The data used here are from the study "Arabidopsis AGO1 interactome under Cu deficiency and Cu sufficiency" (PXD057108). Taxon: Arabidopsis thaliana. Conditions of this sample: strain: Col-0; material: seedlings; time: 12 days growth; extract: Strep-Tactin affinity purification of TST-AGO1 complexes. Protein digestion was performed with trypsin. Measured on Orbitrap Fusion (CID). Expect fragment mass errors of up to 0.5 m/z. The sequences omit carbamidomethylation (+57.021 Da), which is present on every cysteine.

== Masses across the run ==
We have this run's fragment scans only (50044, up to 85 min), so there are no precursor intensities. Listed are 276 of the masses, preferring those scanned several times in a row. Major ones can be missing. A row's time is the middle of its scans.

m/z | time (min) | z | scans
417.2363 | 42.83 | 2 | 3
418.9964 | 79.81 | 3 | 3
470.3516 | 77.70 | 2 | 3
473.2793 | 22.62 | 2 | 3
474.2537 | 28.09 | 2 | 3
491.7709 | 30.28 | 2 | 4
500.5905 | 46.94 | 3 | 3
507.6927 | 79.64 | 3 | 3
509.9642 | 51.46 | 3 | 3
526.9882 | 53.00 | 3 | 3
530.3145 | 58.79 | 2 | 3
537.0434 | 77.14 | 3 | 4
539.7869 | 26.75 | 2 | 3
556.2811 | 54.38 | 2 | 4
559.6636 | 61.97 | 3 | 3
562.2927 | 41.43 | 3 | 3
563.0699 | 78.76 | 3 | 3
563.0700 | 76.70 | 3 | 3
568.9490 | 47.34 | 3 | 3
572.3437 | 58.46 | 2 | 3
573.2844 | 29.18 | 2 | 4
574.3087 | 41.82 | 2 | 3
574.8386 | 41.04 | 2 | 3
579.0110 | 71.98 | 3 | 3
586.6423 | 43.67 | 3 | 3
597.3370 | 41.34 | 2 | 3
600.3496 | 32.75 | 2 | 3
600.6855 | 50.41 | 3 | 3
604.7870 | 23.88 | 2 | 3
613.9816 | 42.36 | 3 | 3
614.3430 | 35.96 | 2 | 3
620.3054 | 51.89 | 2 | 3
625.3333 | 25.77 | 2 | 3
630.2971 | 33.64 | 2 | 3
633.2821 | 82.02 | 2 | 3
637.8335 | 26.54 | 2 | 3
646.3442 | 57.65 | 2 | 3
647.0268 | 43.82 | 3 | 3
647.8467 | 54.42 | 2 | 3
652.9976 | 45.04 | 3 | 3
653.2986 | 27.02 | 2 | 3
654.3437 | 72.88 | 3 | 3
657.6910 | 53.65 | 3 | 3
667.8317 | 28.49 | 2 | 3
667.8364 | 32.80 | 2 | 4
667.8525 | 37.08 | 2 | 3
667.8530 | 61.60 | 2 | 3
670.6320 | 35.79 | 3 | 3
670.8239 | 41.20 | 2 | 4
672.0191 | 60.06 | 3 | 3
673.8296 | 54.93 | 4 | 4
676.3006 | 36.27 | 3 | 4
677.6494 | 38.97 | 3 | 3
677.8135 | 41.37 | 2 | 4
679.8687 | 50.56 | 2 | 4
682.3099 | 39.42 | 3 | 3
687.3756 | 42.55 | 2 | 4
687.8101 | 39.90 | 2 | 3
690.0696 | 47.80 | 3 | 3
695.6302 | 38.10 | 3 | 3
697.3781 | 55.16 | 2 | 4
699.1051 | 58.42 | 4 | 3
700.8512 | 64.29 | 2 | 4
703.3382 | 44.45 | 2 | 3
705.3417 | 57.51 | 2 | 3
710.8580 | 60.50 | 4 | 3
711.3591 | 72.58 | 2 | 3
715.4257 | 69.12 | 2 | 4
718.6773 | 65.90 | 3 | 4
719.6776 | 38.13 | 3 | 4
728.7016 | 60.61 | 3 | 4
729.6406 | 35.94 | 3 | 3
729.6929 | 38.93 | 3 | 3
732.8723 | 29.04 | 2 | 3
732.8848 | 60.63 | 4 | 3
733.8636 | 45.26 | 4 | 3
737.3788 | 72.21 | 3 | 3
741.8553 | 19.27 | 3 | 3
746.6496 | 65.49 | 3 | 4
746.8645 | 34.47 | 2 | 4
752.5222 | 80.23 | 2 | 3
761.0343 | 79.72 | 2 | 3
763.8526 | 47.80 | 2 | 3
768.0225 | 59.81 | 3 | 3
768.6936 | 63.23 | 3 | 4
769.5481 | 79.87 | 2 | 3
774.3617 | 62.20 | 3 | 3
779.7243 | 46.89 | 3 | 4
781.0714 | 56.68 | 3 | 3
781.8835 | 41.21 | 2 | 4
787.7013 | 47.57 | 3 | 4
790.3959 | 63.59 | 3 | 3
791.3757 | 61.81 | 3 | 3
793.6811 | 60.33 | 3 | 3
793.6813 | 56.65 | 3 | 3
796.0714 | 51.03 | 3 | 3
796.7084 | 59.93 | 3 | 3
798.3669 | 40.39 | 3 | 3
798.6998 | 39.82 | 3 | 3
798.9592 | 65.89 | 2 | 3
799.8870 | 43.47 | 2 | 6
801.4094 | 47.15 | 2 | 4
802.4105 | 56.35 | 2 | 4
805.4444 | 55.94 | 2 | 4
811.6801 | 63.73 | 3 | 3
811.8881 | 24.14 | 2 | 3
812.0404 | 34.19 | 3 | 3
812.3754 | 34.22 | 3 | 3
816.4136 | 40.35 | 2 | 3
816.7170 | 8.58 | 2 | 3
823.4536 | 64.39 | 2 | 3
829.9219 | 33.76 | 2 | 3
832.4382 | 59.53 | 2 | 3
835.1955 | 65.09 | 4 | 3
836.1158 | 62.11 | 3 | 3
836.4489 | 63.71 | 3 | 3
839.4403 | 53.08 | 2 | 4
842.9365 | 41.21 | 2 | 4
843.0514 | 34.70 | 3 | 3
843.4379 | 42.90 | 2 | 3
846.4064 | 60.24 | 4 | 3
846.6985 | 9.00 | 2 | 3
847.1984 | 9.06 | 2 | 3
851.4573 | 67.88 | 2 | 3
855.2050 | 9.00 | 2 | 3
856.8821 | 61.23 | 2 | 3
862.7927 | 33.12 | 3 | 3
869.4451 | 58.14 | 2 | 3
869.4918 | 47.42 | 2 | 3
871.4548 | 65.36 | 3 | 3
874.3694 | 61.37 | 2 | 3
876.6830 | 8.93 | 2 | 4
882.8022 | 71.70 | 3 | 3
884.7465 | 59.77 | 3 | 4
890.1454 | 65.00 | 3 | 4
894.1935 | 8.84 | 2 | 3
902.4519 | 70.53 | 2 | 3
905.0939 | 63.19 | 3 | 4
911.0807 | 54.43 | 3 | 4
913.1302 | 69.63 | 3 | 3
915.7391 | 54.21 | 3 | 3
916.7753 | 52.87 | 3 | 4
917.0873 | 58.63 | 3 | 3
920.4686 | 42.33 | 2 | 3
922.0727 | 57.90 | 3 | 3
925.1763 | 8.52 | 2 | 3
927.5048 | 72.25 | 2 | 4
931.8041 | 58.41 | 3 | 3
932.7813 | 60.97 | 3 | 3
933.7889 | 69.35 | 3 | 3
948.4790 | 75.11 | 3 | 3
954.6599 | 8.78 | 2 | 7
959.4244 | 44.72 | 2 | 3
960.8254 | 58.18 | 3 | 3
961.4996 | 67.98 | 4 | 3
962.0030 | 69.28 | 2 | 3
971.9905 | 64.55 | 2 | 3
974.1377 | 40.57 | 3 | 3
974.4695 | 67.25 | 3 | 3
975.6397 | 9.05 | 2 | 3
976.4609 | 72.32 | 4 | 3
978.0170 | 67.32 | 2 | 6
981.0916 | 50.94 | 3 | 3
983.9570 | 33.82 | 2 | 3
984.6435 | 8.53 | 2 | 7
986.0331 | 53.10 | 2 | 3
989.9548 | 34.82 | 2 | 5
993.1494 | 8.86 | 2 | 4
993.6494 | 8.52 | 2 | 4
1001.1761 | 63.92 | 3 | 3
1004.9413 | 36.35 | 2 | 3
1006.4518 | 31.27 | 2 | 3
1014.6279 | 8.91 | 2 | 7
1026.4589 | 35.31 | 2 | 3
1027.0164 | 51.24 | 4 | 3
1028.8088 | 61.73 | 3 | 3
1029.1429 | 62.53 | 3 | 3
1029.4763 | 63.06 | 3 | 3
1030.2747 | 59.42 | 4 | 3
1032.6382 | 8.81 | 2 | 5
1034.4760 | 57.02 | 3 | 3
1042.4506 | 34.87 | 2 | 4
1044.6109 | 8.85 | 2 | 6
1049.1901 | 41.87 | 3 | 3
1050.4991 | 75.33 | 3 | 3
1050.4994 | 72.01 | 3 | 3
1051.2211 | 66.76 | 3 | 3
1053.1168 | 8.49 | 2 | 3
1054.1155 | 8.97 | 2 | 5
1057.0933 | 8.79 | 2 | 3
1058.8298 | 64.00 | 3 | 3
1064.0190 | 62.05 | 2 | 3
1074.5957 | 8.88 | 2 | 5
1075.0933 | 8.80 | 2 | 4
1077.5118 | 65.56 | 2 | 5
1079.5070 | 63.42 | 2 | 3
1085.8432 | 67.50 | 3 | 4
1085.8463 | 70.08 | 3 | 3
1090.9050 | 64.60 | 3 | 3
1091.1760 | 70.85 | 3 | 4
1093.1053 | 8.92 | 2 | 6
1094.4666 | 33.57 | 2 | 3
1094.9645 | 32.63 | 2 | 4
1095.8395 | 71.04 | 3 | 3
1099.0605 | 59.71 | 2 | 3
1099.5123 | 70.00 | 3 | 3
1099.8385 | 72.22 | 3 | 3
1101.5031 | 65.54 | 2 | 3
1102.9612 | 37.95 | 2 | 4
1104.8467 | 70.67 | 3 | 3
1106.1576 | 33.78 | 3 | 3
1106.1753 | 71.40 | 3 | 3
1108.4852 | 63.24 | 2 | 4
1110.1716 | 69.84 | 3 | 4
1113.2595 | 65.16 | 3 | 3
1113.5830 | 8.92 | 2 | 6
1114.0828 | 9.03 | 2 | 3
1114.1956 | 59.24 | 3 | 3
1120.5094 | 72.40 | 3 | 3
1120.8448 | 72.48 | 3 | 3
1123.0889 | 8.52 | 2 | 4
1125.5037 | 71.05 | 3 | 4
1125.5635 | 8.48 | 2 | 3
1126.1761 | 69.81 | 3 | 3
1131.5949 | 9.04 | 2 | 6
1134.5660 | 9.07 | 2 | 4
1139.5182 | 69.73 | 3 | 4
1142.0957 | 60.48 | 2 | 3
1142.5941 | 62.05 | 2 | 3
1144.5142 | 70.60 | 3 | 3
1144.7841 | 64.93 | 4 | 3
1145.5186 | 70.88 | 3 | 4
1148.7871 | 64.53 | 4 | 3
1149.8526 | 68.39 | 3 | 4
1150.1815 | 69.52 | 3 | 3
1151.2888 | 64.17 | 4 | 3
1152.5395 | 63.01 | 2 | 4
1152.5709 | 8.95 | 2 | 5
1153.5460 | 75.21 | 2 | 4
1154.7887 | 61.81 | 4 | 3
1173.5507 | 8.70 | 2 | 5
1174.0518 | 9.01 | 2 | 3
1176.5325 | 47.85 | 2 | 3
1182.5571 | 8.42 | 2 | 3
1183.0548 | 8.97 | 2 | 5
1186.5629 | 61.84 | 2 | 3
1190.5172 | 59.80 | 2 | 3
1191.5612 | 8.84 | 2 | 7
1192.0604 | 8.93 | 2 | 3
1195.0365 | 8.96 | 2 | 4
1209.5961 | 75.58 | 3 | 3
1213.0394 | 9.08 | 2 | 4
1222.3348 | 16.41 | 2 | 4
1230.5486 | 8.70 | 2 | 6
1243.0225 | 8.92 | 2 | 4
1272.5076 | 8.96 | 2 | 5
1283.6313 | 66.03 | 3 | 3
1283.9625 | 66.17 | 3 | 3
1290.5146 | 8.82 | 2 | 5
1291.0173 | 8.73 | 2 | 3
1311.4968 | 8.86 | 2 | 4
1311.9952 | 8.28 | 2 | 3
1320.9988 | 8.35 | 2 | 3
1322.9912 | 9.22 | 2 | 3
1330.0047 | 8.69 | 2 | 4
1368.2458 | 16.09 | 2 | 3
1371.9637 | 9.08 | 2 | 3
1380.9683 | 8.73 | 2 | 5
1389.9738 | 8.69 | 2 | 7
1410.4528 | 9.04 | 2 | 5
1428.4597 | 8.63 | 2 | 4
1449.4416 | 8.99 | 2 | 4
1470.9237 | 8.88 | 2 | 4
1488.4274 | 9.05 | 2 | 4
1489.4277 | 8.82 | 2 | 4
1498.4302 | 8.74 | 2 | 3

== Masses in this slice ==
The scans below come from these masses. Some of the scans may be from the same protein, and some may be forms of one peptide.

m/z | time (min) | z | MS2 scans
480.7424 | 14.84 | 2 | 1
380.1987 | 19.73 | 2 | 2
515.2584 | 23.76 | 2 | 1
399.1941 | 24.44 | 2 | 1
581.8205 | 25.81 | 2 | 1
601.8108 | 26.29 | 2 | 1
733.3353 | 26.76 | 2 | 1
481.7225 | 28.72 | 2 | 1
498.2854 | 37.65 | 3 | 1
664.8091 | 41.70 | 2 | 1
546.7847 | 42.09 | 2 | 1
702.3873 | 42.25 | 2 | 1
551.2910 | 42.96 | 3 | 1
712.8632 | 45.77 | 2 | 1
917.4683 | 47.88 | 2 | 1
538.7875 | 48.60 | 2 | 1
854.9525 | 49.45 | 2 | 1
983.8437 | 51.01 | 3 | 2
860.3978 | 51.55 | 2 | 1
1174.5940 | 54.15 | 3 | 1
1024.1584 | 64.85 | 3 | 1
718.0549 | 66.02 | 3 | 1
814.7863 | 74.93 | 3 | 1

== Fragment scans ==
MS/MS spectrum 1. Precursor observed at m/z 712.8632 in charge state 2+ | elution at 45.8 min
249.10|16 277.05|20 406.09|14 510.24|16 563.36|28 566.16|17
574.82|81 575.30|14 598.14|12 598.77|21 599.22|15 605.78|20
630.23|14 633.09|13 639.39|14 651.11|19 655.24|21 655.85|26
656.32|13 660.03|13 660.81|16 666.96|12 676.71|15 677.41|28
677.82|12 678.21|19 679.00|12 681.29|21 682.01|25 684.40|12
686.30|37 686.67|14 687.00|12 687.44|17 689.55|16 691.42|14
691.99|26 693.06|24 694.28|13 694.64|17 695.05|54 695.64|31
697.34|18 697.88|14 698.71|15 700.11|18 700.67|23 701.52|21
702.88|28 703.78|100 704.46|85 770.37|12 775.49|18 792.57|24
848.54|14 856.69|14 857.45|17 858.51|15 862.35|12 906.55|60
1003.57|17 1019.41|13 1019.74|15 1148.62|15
Fragment matches:
mz,ion
563.36,y4
792.57,y6 +ND
906.55,y7 +N
1019.74,y8 +L
510.24,y8²⁺
1148.62,y9 +E
574.82,y9²⁺
639.39,y10²⁺ +E
277.05,b2 +FE
406.09,b3 +E
633.09,b5 +LN
862.35,b7 +ND
249.10,a2
703.78,precursor-H2O²⁺
Call: FEELNNDLFRK
Match confidence: almost certain
From: Heat shock 70 kDa protein BIP1 (BIP1, Q9LKR3) (or a close relative)

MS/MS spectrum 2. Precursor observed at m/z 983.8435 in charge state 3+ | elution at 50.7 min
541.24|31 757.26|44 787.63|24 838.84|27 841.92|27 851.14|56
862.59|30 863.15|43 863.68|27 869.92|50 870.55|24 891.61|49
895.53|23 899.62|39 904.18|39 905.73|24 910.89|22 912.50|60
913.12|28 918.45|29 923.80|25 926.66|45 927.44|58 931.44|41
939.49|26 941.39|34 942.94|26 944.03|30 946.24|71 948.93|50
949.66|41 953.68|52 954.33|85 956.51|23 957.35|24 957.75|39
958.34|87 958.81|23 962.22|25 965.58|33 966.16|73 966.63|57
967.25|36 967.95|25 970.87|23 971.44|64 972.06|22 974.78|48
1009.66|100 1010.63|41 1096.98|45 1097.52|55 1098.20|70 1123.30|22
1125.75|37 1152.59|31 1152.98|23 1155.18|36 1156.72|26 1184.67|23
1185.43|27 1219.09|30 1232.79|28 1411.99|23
Fragment matches:
mz,ion
912.50,y8
1009.66,y9 +P
1097.52,y20²⁺
1219.09,y22²⁺ +KD
841.92,y23³⁺ +S
757.26,b7
971.44,b18²⁺
1232.79,b23²⁺
895.53,y8-NH3
962.22,b18-H2O²⁺
1010.63,y9 iso1
Call: SEPISKDPPENVVAFSKDPPESLPIEK
Match confidence: highly likely
From: Nuclear poly(A) polymerase 1 (PAPS1, Q9LMT2)

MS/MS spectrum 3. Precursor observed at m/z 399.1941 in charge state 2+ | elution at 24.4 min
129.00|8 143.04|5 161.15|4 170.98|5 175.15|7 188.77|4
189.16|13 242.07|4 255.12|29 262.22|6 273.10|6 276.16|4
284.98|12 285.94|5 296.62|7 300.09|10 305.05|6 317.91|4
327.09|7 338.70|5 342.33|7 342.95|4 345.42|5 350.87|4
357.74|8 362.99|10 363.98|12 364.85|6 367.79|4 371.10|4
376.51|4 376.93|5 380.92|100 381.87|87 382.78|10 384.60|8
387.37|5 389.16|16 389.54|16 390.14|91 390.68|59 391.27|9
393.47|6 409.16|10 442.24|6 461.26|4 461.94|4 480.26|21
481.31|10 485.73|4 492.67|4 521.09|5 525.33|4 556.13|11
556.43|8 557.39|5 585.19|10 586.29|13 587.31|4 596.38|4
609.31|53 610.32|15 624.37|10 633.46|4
Fragment matches:
mz,ion
175.15,y1 +R
262.22,y2 +S
409.16,y3 +F
480.26,y4 +A
609.31,y5 +E
189.16,b2 +ST
389.16,b4 +EA
300.09,b3-H2O
371.10,b4-H2O
161.15,a2
390.14,precursor-H2O²⁺
610.32,y5 iso1
Call: STEAFSR
Match confidence: highly likely
From: Cytochrome P450 98A3 (CYP98A3, O22203)

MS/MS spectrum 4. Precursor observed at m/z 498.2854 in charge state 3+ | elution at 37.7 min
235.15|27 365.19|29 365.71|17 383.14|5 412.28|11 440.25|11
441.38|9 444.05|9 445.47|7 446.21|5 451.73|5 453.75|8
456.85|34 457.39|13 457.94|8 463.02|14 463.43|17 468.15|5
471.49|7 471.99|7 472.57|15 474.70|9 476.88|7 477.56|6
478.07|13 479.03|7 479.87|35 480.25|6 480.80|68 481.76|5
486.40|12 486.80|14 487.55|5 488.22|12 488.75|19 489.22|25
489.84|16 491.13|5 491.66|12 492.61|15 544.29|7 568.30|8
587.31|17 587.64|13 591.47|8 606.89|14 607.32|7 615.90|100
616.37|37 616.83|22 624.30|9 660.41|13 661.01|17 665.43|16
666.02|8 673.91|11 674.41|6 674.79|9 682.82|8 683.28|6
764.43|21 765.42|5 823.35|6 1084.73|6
Fragment matches:
mz,ion
365.71,y6²⁺
764.43,b6
383.14,b6²⁺
471.49,y4-NH3
492.61,precursor-H2O³⁺
765.42,b6 iso1
Call: YVSREELKELVK
Match confidence: almost certain
From: Isopentenyl-diphosphate Delta-isomerase II, chloroplastic (IPP2, Q42553) (or a close relative)

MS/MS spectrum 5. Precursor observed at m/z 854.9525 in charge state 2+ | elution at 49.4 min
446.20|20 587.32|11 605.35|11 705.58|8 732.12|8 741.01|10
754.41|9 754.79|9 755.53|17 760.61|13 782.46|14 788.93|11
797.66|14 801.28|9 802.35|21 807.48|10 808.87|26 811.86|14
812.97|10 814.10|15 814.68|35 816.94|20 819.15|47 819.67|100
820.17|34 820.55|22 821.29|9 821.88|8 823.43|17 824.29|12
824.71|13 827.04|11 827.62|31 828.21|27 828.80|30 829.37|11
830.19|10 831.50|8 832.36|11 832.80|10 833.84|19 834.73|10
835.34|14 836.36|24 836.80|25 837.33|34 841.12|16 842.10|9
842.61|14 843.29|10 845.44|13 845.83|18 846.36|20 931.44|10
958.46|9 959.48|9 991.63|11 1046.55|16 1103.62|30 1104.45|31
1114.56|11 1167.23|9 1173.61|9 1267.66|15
Fragment matches:
mz,ion
446.20,y4
1046.55,y10
1103.62,y11 +G
605.35,b6
587.32,b6-H2O
845.44,precursor-H2O²⁺
Call: SLVAAYGNGNTTIGLEK as its M+1 isotope
Match confidence: about even
From: Protein BONZAI 1 (C24_LOCUS26319, A0A5S9YGD6), if the peptide is right

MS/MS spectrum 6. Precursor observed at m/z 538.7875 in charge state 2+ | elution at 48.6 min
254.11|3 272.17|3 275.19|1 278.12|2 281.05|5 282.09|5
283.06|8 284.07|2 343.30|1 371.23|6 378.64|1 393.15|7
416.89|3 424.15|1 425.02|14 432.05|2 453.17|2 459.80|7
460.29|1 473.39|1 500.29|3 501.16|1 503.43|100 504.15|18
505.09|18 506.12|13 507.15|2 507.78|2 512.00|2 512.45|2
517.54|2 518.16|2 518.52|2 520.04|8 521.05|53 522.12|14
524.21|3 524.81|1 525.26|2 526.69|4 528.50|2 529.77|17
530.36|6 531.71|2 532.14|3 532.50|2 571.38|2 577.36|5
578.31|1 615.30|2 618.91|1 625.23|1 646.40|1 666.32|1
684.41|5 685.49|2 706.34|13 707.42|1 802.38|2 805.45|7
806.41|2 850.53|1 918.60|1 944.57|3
Fragment matches:
mz,ion
393.15,y3 +DMK
577.36,y5 +AI
706.34,y6 +E
805.45,y7 +V
459.80,y8²⁺ +L
272.17,b3 +GTL
371.23,b4 +V
500.29,b5 +E
571.38,b6 +A
684.41,b7 +I
254.11,b3-H2O
529.77,precursor-H2O²⁺
501.16,b5 iso1
578.31,y5 iso1
685.49,b7 iso1
707.42,y6 iso1
806.41,y7 iso1
Call: GTLVEAIDMK
Match confidence: almost certain
From: Isopentenyl-diphosphate Delta-isomerase II, chloroplastic (IPP2, Q42553)

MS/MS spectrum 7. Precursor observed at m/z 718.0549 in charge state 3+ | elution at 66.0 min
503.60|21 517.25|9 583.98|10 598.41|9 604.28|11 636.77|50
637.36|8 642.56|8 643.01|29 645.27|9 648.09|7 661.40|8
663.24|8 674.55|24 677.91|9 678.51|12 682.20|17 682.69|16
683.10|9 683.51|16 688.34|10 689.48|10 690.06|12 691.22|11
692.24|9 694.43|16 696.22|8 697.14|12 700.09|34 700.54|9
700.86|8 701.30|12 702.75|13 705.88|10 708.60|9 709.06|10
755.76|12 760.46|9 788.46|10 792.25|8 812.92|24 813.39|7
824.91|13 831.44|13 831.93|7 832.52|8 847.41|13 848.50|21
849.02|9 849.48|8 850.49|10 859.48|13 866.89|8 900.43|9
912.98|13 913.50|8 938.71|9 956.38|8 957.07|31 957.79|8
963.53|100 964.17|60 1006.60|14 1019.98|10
Fragment matches:
mz,ion
1006.60,y8
682.20,y11²⁺ +SRL
755.76,y12²⁺ +F
812.92,y13²⁺ +D
848.50,y14²⁺ +A
912.98,y15²⁺ +E
963.53,y16²⁺ +T
1019.98,y17²⁺ +L
517.25,b9²⁺
760.46,b13²⁺
Call: ILTEADFSRLPYLQCVVK
Match confidence: almost certain
From: Cytochrome P450 98A3 (CYP98A3, O22203)

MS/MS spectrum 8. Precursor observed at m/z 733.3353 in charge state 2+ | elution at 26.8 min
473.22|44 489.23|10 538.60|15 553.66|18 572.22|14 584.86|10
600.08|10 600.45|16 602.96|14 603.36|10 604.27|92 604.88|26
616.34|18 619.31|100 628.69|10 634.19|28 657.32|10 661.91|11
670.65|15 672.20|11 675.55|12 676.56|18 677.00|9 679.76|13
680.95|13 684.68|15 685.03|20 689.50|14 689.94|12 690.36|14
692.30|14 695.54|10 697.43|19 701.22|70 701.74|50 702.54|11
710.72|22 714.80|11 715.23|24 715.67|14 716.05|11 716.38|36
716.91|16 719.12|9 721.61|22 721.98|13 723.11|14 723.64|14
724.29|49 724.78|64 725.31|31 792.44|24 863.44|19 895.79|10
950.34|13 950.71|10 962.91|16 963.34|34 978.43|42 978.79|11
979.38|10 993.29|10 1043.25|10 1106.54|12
Fragment matches:
mz,ion
473.22,y4
792.44,y7 +GM(ox)D
863.44,y8 +A
978.43,y9 +D
1106.54,y10 +K
604.27,y11²⁺ +T
603.36,b5
993.29,b9
657.32,b6-NH3
724.78,precursor-H2O²⁺
Call: (ac)-TDTKDAGM(ox)DAVQR
Match confidence: almost certain
From: Isopentenyl-diphosphate Delta-isomerase II, chloroplastic (IPP2, Q42553)

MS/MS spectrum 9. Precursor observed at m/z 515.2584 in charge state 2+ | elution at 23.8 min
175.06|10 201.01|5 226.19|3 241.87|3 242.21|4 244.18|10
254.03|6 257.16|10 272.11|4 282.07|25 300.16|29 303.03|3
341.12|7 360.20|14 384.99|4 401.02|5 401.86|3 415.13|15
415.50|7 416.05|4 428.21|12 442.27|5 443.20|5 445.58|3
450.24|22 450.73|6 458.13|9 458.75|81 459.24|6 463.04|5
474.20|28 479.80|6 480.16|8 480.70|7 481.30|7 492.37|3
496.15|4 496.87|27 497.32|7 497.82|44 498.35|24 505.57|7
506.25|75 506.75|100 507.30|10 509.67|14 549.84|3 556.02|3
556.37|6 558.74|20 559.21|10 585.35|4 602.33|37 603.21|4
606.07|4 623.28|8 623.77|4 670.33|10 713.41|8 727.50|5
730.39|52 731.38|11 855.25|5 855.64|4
Fragment matches:
mz,ion
175.06,y1 +R
360.20,y3 +GQ
474.20,y4 +N
602.33,y5 +Q
730.39,y6 +Q
415.13,y7²⁺ +V
458.75,y8²⁺ +S
201.01,b2 +(ac)-AS
300.16,b3 +V
428.21,b4 +Q
556.37,b5 +Q
670.33,b6 +N
585.35,y5-NH3
713.41,y6-NH3
282.07,b3-H2O
272.11,a3
506.25,precursor-H2O²⁺
603.21,y5 iso1
731.38,y6 iso1
Call: (ac)-ASVQQNGQR
Match confidence: almost certain
From: Nuclear poly(A) polymerase 1 (PAPS1, Q9LMT2)

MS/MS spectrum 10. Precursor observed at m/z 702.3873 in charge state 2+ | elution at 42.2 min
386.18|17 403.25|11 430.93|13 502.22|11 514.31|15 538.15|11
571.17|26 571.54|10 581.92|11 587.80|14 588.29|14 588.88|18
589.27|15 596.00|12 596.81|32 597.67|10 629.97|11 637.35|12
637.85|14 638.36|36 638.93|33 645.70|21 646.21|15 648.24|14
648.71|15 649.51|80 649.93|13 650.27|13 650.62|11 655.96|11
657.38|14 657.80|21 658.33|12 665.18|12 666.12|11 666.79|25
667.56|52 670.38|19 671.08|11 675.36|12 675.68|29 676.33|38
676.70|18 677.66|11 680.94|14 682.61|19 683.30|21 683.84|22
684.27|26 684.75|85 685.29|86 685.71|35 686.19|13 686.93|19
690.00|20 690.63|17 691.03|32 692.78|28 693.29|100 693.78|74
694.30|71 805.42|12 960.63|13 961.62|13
Fragment matches:
mz,ion
386.18,y3 +NPR
514.31,y4 +K
571.17,y5 +G
684.27,y6 +L
960.63,y8 +YI
589.27,b5-H2O
693.29,precursor-H2O²⁺
Call: SQIDYILGKNPR
Match confidence: more likely than not
Also possible: QSIDYILGKNPR (less likely); ISEALYVNKNPR (less likely)
From: Endoglucanase 21 (KOR3, Q9STW8) (or a close relative), if the peptide is right

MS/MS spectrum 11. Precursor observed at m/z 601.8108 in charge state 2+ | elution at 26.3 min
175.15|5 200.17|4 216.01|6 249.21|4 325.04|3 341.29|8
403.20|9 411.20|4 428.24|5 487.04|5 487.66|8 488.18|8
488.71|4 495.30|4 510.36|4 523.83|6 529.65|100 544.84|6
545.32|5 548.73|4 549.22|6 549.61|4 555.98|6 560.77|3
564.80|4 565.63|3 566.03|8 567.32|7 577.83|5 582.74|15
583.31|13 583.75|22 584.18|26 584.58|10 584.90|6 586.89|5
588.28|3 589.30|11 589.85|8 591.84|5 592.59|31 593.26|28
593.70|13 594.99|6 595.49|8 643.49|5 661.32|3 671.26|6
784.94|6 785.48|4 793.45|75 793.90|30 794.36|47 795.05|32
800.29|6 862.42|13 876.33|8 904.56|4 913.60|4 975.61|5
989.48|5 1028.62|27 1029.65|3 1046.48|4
Fragment matches:
mz,ion
175.15,y1 +R
403.20,y3 +ID
661.32,y5 +EE
876.33,y7 +SQ
989.48,y8 +L
495.30,y8²⁺
671.26,b6
800.29,b7 +E
913.60,b8 +I
1028.62,b9 +D
592.59,precursor-H2O²⁺
1029.65,b9 iso1
Call: GRLSQEEIDR
Match confidence: highly likely
From: Heat shock 70 kDa protein BIP1 (BIP1, Q9LKR3) (or a close relative)

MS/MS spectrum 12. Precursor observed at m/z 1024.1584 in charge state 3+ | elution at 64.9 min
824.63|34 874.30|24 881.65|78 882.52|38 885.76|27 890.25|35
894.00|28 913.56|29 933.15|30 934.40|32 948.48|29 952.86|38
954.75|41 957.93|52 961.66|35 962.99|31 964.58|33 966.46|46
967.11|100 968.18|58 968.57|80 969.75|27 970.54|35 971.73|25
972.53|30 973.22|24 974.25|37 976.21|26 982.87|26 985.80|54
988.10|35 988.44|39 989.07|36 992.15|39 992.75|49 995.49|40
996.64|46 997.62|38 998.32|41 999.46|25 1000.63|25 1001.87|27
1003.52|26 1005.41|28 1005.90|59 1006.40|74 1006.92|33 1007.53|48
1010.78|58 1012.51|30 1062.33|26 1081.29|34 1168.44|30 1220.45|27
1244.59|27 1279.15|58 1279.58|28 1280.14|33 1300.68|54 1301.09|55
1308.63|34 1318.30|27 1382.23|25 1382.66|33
Fragment matches:
mz,ion
1308.63,y11
995.49,y17²⁺
881.65,b15²⁺
1244.59,b22²⁺
1300.68,b23²⁺ +I
1382.23,b24²⁺ +Y
1005.41,b8-H2O
Call: MYQTEQELGTEIKPIPSNIDQAIYCQ as its M+1 isotope
Match confidence: about even
From: DEAD-box ATP-dependent RNA helicase 12 (RH12, Q9M2E0), if the peptide is right

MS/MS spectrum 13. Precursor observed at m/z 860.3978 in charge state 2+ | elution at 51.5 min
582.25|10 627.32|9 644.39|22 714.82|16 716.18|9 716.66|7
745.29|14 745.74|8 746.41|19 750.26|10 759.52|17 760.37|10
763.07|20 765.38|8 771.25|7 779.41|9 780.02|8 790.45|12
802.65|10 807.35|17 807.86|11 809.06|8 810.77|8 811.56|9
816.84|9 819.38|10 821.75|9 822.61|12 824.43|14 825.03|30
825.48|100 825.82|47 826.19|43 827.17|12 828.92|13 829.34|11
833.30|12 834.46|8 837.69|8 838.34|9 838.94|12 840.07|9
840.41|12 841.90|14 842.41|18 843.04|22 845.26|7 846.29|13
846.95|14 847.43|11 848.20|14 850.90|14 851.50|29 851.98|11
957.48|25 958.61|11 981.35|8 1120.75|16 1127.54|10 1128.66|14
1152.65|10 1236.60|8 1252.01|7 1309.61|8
Fragment matches:
mz,ion
644.39,y5
759.52,y6 +D
957.48,y8 +TP
1120.75,y9 +Y
627.32,y5-NH3
582.25,b5-H2O
745.29,b6-H2O
846.29,b7-H2O
851.50,precursor-H2O²⁺
760.37,y6 iso1
958.61,y8 iso1
Call: GYYTDYTPDQIVER
Match confidence: highly likely
From: Formiminotransferase cyclodeaminase-like protein (FTCD-L, Q9SKT4)

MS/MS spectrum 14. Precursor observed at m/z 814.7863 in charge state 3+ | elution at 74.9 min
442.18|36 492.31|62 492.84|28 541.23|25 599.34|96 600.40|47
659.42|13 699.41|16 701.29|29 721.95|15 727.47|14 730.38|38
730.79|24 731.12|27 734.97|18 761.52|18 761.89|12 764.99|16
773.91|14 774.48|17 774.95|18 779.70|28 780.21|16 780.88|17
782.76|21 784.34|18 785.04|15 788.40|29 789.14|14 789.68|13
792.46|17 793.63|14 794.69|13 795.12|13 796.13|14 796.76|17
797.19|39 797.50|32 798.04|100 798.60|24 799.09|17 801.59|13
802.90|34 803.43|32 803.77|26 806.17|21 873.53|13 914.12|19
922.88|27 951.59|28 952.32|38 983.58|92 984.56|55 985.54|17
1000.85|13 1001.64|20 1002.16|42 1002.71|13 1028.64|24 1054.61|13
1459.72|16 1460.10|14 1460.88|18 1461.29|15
Fragment matches: nothing assigned
Call: unknown

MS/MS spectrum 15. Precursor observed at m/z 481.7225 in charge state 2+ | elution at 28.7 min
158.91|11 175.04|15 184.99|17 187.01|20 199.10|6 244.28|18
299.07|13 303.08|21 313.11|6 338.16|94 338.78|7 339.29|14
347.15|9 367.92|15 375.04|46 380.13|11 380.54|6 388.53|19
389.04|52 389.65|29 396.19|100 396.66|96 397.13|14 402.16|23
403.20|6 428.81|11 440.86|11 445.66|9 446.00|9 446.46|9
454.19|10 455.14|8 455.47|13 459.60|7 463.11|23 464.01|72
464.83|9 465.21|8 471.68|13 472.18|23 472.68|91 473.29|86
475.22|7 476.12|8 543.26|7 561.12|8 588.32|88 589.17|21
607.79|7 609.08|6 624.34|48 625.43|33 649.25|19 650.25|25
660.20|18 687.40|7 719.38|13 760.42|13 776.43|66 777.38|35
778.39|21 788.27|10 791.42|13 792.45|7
Fragment matches:
mz,ion
175.04,y1 +R
303.08,y2 +Q
402.16,y3 +V
588.32,y5 +DA
719.38,y6 +M
776.43,y7 +G
187.01,b2 +DA
375.04,b4 +GM
561.12,b6 +DA
660.20,b7 +V
788.27,b8 +Q
543.26,b6-H2O
472.68,precursor-H2O²⁺
403.20,y3 iso1
589.17,y5 iso1
777.38,y7 iso1
Call: DAGMDAVQR
Match confidence: almost certain
From: Isopentenyl-diphosphate Delta-isomerase II, chloroplastic (IPP2, Q42553) (or a close relative)

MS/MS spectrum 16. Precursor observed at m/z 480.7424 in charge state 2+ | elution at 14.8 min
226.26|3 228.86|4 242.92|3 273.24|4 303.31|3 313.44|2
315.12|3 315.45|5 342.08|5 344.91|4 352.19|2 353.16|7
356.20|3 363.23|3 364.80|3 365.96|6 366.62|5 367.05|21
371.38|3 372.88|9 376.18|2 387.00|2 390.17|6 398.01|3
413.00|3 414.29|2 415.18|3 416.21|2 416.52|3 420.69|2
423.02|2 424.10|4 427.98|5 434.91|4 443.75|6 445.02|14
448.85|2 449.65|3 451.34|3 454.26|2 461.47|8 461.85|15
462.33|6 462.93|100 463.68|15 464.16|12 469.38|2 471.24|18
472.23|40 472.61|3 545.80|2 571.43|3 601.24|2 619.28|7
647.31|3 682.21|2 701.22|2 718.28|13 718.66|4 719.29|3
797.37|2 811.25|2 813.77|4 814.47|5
Fragment matches:
mz,ion
390.17,y3 +KDK
619.28,y5 +ND
718.28,y6 +V
342.08,b3 +NQV
814.47,b7
601.24,y5-H2O
797.37,b7-NH3
Call: NQVNDKDK
Match confidence: almost certain
From: Heat shock 70 kDa protein BIP1 (BIP1, Q9LKR3)

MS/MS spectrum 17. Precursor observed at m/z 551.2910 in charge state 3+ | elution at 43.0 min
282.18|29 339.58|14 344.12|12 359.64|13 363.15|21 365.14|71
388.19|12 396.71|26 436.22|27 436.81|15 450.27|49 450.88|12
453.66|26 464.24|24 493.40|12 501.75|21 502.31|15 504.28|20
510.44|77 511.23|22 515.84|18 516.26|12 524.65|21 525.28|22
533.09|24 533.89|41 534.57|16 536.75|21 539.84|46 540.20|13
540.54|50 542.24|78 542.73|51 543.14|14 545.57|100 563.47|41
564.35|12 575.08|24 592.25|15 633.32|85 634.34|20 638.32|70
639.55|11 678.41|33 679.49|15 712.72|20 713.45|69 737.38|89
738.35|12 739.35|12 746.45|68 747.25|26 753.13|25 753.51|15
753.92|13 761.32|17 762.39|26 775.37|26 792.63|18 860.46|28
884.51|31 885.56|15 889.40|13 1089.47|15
Relative to scan 1, this peptide measures about 227.14 Da heavier. Recurring here: scan 1's y4, y8²⁺ and y9²⁺. Moved by the same mass: scan 1's b2 to 504.28 (b4 here), b3 to 633.32 (b5 here), b5 to 860.46 (b7 here), b7 to 1089.47 (b9 here).
Fragment matches:
mz,ion
450.27,y3 +FRK
563.47,y4 +L
282.18,y4²⁺
678.41,y5 +D
396.71,y6²⁺ +N
510.44,y8²⁺ +LN
575.08,y9²⁺ +E
504.28,b4
633.32,b5 +E
746.45,b6 +L
860.46,b7 +N
1089.47,b9 +ND
753.51,b12²⁺ +LFR
564.35,y4 iso1
634.34,b5 iso1
679.49,y5 iso1
747.25,b6 iso1
Call: ARFEELNNDLFRK
Match confidence: almost certain
From: Heat shock 70 kDa protein BIP1 (BIP1, Q9LKR3) (or a close relative)

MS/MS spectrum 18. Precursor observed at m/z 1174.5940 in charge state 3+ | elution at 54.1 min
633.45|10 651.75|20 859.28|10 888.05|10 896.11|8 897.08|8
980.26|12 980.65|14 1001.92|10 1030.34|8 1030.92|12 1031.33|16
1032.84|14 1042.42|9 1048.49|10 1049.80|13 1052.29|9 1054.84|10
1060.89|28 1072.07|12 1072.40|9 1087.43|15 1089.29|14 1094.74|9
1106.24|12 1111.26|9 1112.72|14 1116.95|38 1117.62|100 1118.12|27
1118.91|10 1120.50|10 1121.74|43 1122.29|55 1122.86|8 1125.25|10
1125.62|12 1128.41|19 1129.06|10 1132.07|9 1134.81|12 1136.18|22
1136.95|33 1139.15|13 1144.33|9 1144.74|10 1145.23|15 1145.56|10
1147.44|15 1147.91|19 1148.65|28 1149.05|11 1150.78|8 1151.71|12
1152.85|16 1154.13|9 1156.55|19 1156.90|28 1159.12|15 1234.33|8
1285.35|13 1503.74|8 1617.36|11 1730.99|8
Fragment matches:
mz,ion
980.26,y17²⁺
1121.74,y20²⁺ +LIG
1145.23,y30³⁺
1094.74,b9
1112.72,y20-H2O²⁺ or y10-H2O
Call: SDKSWLYTLLALIGEQFDHGDEICGAVVNIR as its M+2 isotope
Match confidence: about even
Also possible: ETEDDGKLFLGAQNGESGNRMQLLSHHLSLPK (less likely)
More than one peptide fits the precursor and some of the fragments.
From: Eukaryotic translation initiation factor 4E-1 (EIF4E1, O23252), if the peptide is right

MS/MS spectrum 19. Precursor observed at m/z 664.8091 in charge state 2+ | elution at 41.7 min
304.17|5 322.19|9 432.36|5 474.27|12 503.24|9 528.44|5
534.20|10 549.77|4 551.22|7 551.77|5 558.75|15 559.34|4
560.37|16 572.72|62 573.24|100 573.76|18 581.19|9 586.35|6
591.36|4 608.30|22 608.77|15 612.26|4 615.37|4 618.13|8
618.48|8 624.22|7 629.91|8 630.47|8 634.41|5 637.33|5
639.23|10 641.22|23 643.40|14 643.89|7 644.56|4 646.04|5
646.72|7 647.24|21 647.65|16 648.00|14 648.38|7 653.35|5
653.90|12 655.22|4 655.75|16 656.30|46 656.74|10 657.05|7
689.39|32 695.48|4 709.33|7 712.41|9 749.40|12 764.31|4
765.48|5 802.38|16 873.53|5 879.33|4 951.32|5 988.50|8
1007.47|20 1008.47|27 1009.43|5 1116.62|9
Fragment matches:
mz,ion
764.31,y5
879.33,y6 +D
1007.47,y8 +GA
573.24,y9²⁺ +H
608.30,y10²⁺ +A
322.19,b3 +LAH
712.41,b7
304.17,b3-H2O
432.36,b5-H2O
655.75,precursor-H2O²⁺
Call: LAHGADFYCFK
Match confidence: almost certain
From: Eukaryotic translation initiation factor 4E-1 (EIF4E1, O23252)

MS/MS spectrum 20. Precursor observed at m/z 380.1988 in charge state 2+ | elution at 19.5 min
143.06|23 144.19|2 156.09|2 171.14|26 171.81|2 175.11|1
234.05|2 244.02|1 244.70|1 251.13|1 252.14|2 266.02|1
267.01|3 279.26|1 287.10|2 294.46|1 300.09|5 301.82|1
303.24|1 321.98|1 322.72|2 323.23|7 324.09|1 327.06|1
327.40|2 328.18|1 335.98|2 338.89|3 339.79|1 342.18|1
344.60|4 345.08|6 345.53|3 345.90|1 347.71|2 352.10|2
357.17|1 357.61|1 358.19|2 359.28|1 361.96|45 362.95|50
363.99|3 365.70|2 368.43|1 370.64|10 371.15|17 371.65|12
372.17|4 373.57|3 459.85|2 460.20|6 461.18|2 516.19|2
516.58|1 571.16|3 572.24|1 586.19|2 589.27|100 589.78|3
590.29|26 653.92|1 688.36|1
Fragment matches:
mz,ion
345.08,y3 +TPK
460.20,y4 +D
589.27,y5 +E
344.60,y6²⁺ +V
171.14,b2 +AV
300.09,b3 +E
571.16,y5-H2O
143.06,a2
371.15,precursor-H2O²⁺
461.18,y4 iso1
572.24,y5-H2O iso1
Call: AVEDTPK
Match confidence: almost certain
From: Eukaryotic translation initiation factor 4E-1 (EIF4E1, O23252)

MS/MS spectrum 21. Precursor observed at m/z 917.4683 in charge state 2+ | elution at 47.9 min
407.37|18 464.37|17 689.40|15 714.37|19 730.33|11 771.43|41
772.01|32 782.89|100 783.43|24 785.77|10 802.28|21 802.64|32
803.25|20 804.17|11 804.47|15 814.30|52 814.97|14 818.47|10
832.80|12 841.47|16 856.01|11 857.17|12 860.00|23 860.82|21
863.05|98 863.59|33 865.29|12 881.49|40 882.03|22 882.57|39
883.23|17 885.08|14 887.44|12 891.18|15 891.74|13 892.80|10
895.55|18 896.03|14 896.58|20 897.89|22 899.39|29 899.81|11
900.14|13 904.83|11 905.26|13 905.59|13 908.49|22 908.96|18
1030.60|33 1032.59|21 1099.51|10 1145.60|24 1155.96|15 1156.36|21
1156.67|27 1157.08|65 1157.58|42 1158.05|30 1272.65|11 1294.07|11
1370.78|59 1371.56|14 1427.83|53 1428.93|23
Fragment matches:
mz,ion
802.64,y7
1030.60,y9 +ID
1145.60,y10 +D
1370.78,y13 +PGA
1427.83,y14 +G
782.89,y15²⁺ +H
832.80,y16²⁺ +V
407.37,b4
464.37,b5 +G
689.40,b8 +PGA
1032.59,b11 +DID
908.49,precursor-H2O²⁺
1428.93,y14 iso1
Call: LGVHGPGADIDTLCVGPR
Match confidence: highly likely
From: Nuclear poly(A) polymerase 1 (PAPS1, Q9LMT2)

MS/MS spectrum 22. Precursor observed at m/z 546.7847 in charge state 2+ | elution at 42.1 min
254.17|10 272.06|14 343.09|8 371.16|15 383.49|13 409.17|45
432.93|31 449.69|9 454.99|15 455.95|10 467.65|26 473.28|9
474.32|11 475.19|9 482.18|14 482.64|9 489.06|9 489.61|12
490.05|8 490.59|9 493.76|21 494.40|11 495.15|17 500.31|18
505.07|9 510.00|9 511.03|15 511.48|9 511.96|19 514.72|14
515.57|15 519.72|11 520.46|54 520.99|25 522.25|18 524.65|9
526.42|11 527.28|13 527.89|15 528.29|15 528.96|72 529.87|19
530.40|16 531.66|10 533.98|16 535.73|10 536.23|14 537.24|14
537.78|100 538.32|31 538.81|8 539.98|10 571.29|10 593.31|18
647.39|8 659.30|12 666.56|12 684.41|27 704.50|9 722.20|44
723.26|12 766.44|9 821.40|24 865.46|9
Compared with scan 6, this peptide measures about 15.99 Da heavier. Shared peaks include scan 6's b3, b4, b5, b6 and b7. Moved by the same mass: scan 6's y3 to 409.17, y5 to 593.31, y6 to 722.20, y7 to 821.40.
Fragment matches:
mz,ion
409.17,y3 +DM(ox)K
522.25,y4 +I
593.31,y5 +A
722.20,y6 +E
821.40,y7 +V
272.06,b3 +GTL
371.16,b4 +V
500.31,b5 +E
571.29,b6 +A
684.41,b7 +I
254.17,b3-H2O
537.78,precursor-H2O²⁺
723.26,y6 iso1
Call: GTLVEAIDM(ox)K
Match confidence: almost certain
From: Isopentenyl-diphosphate Delta-isomerase II, chloroplastic (IPP2, Q42553)

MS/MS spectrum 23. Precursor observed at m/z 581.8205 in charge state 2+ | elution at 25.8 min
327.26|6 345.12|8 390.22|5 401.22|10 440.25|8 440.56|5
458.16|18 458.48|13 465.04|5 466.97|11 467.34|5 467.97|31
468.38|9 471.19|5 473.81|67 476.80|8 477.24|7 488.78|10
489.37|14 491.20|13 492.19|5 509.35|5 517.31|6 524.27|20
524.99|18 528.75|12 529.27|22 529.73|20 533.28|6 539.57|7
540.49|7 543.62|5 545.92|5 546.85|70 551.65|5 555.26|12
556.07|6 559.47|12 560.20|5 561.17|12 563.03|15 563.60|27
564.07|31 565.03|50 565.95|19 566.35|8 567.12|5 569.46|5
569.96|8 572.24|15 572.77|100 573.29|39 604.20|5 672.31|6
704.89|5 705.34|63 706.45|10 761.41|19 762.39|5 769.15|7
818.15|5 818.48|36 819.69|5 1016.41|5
Fragment matches:
mz,ion
390.22,y3 +NEK
491.20,y4 +T
604.20,y5 +I
705.34,y6 +T
818.48,y7 +I
473.81,y8²⁺ +K
345.12,b3 +SEK
458.16,b4 +I
559.47,b5 +T
672.31,b6 +I
1016.41,b9 +TNE
327.26,b3-H2O
440.25,b4-H2O
572.77,precursor-H2O²⁺
492.19,y4 iso1
706.45,y6 iso1
Call: SEKITITNEK
Match confidence: almost certain
From: Heat shock 70 kDa protein BIP1 (BIP1, Q9LKR3) (or a close relative)

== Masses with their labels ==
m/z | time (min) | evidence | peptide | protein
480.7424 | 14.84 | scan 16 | NQVNDKDK | BIP1
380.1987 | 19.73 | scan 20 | AVEDTPK | EIF4E1
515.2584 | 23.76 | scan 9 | (ac)-ASVQQNGQR | PAPS1
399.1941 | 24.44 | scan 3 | STEAFSR | CYP98A3
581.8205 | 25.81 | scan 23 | SEKITITNEK | BIP1 (or a close relative)
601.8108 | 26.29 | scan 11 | GRLSQEEIDR | BIP1 (or a close relative)
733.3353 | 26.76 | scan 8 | (ac)-TDTKDAGM(ox)DAVQR | IPP2
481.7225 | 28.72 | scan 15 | DAGMDAVQR | IPP2 (or a close relative)
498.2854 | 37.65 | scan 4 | YVSREELKELVK | IPP2 (or a close relative)
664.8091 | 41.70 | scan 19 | LAHGADFYCFK | EIF4E1
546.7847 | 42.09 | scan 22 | GTLVEAIDM(ox)K | IPP2
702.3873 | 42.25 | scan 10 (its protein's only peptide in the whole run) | SQIDYILGKNPR (uncertain) | KOR3 (or a close relative), if the peptide is right (rests on one peptide)
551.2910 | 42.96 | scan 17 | ARFEELNNDLFRK | BIP1 (or a close relative)
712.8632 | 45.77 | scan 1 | FEELNNDLFRK | BIP1 (or a close relative)
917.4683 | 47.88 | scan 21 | LGVHGPGADIDTLCVGPR | PAPS1
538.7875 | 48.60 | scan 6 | GTLVEAIDMK | IPP2
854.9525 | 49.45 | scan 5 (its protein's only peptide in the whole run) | SLVAAYGNGNTTIGLEK as its M+1 isotope (uncertain) | Protein BONZAI 1 (A0A5S9YGD6), if the peptide is right (rests on one peptide)
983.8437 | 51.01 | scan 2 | SEPISKDPPENVVAFSKDPPESLPIEK | PAPS1
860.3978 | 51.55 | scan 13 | GYYTDYTPDQIVER | FTCD-L
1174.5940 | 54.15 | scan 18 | SDKSWLYTLLALIGEQFDHGDEICGAVVNIR as its M+2 isotope (only a guess) | EIF4E1, if the peptide is right
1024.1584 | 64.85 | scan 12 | MYQTEQELGTEIKPIPSNIDQAIYCQ as its M+1 isotope (uncertain) | RH12, if the peptide is right
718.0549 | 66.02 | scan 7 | ILTEADFSRLPYLQCVVK | CYP98A3
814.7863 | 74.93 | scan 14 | not assigned | -

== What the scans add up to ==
- Scans 1, 11, 16, 17 and 23: 5 peptides of Heat shock 70 kDa protein BIP1 (BIP1, Q9LKR3). These scans cover residues 331-343, 529-548 and 582-589 of its 669 residues. 4 of the peptides could also come from a close relative.
- Scans 2, 9 and 21: 3 peptides of Nuclear poly(A) polymerase 1 (PAPS1, Q9LMT2). These scans cover residues 2-10, 96-113 and 592-618 of its 713 residues.
- Scans 3 and 7: 2 peptides of Cytochrome P450 98A3 (CYP98A3, O22203). These scans cover residues 99-105 and 338-355 of its 508 residues.
- Scans 4, 6, 8, 15 and 22: 4 peptides of Isopentenyl-diphosphate Delta-isomerase II, chloroplastic (IPP2, Q42553). These scans cover residues 53-65, 226-237 and 270-279 of its 284 residues. 2 of the peptides could also come from a close relative.
- Scans 19 and 20: 2 peptides of Eukaryotic translation initiation factor 4E-1 (EIF4E1, O23252). These scans cover residues 2-8 and 111-121 of its 235 residues. Scan 18 may belong here too.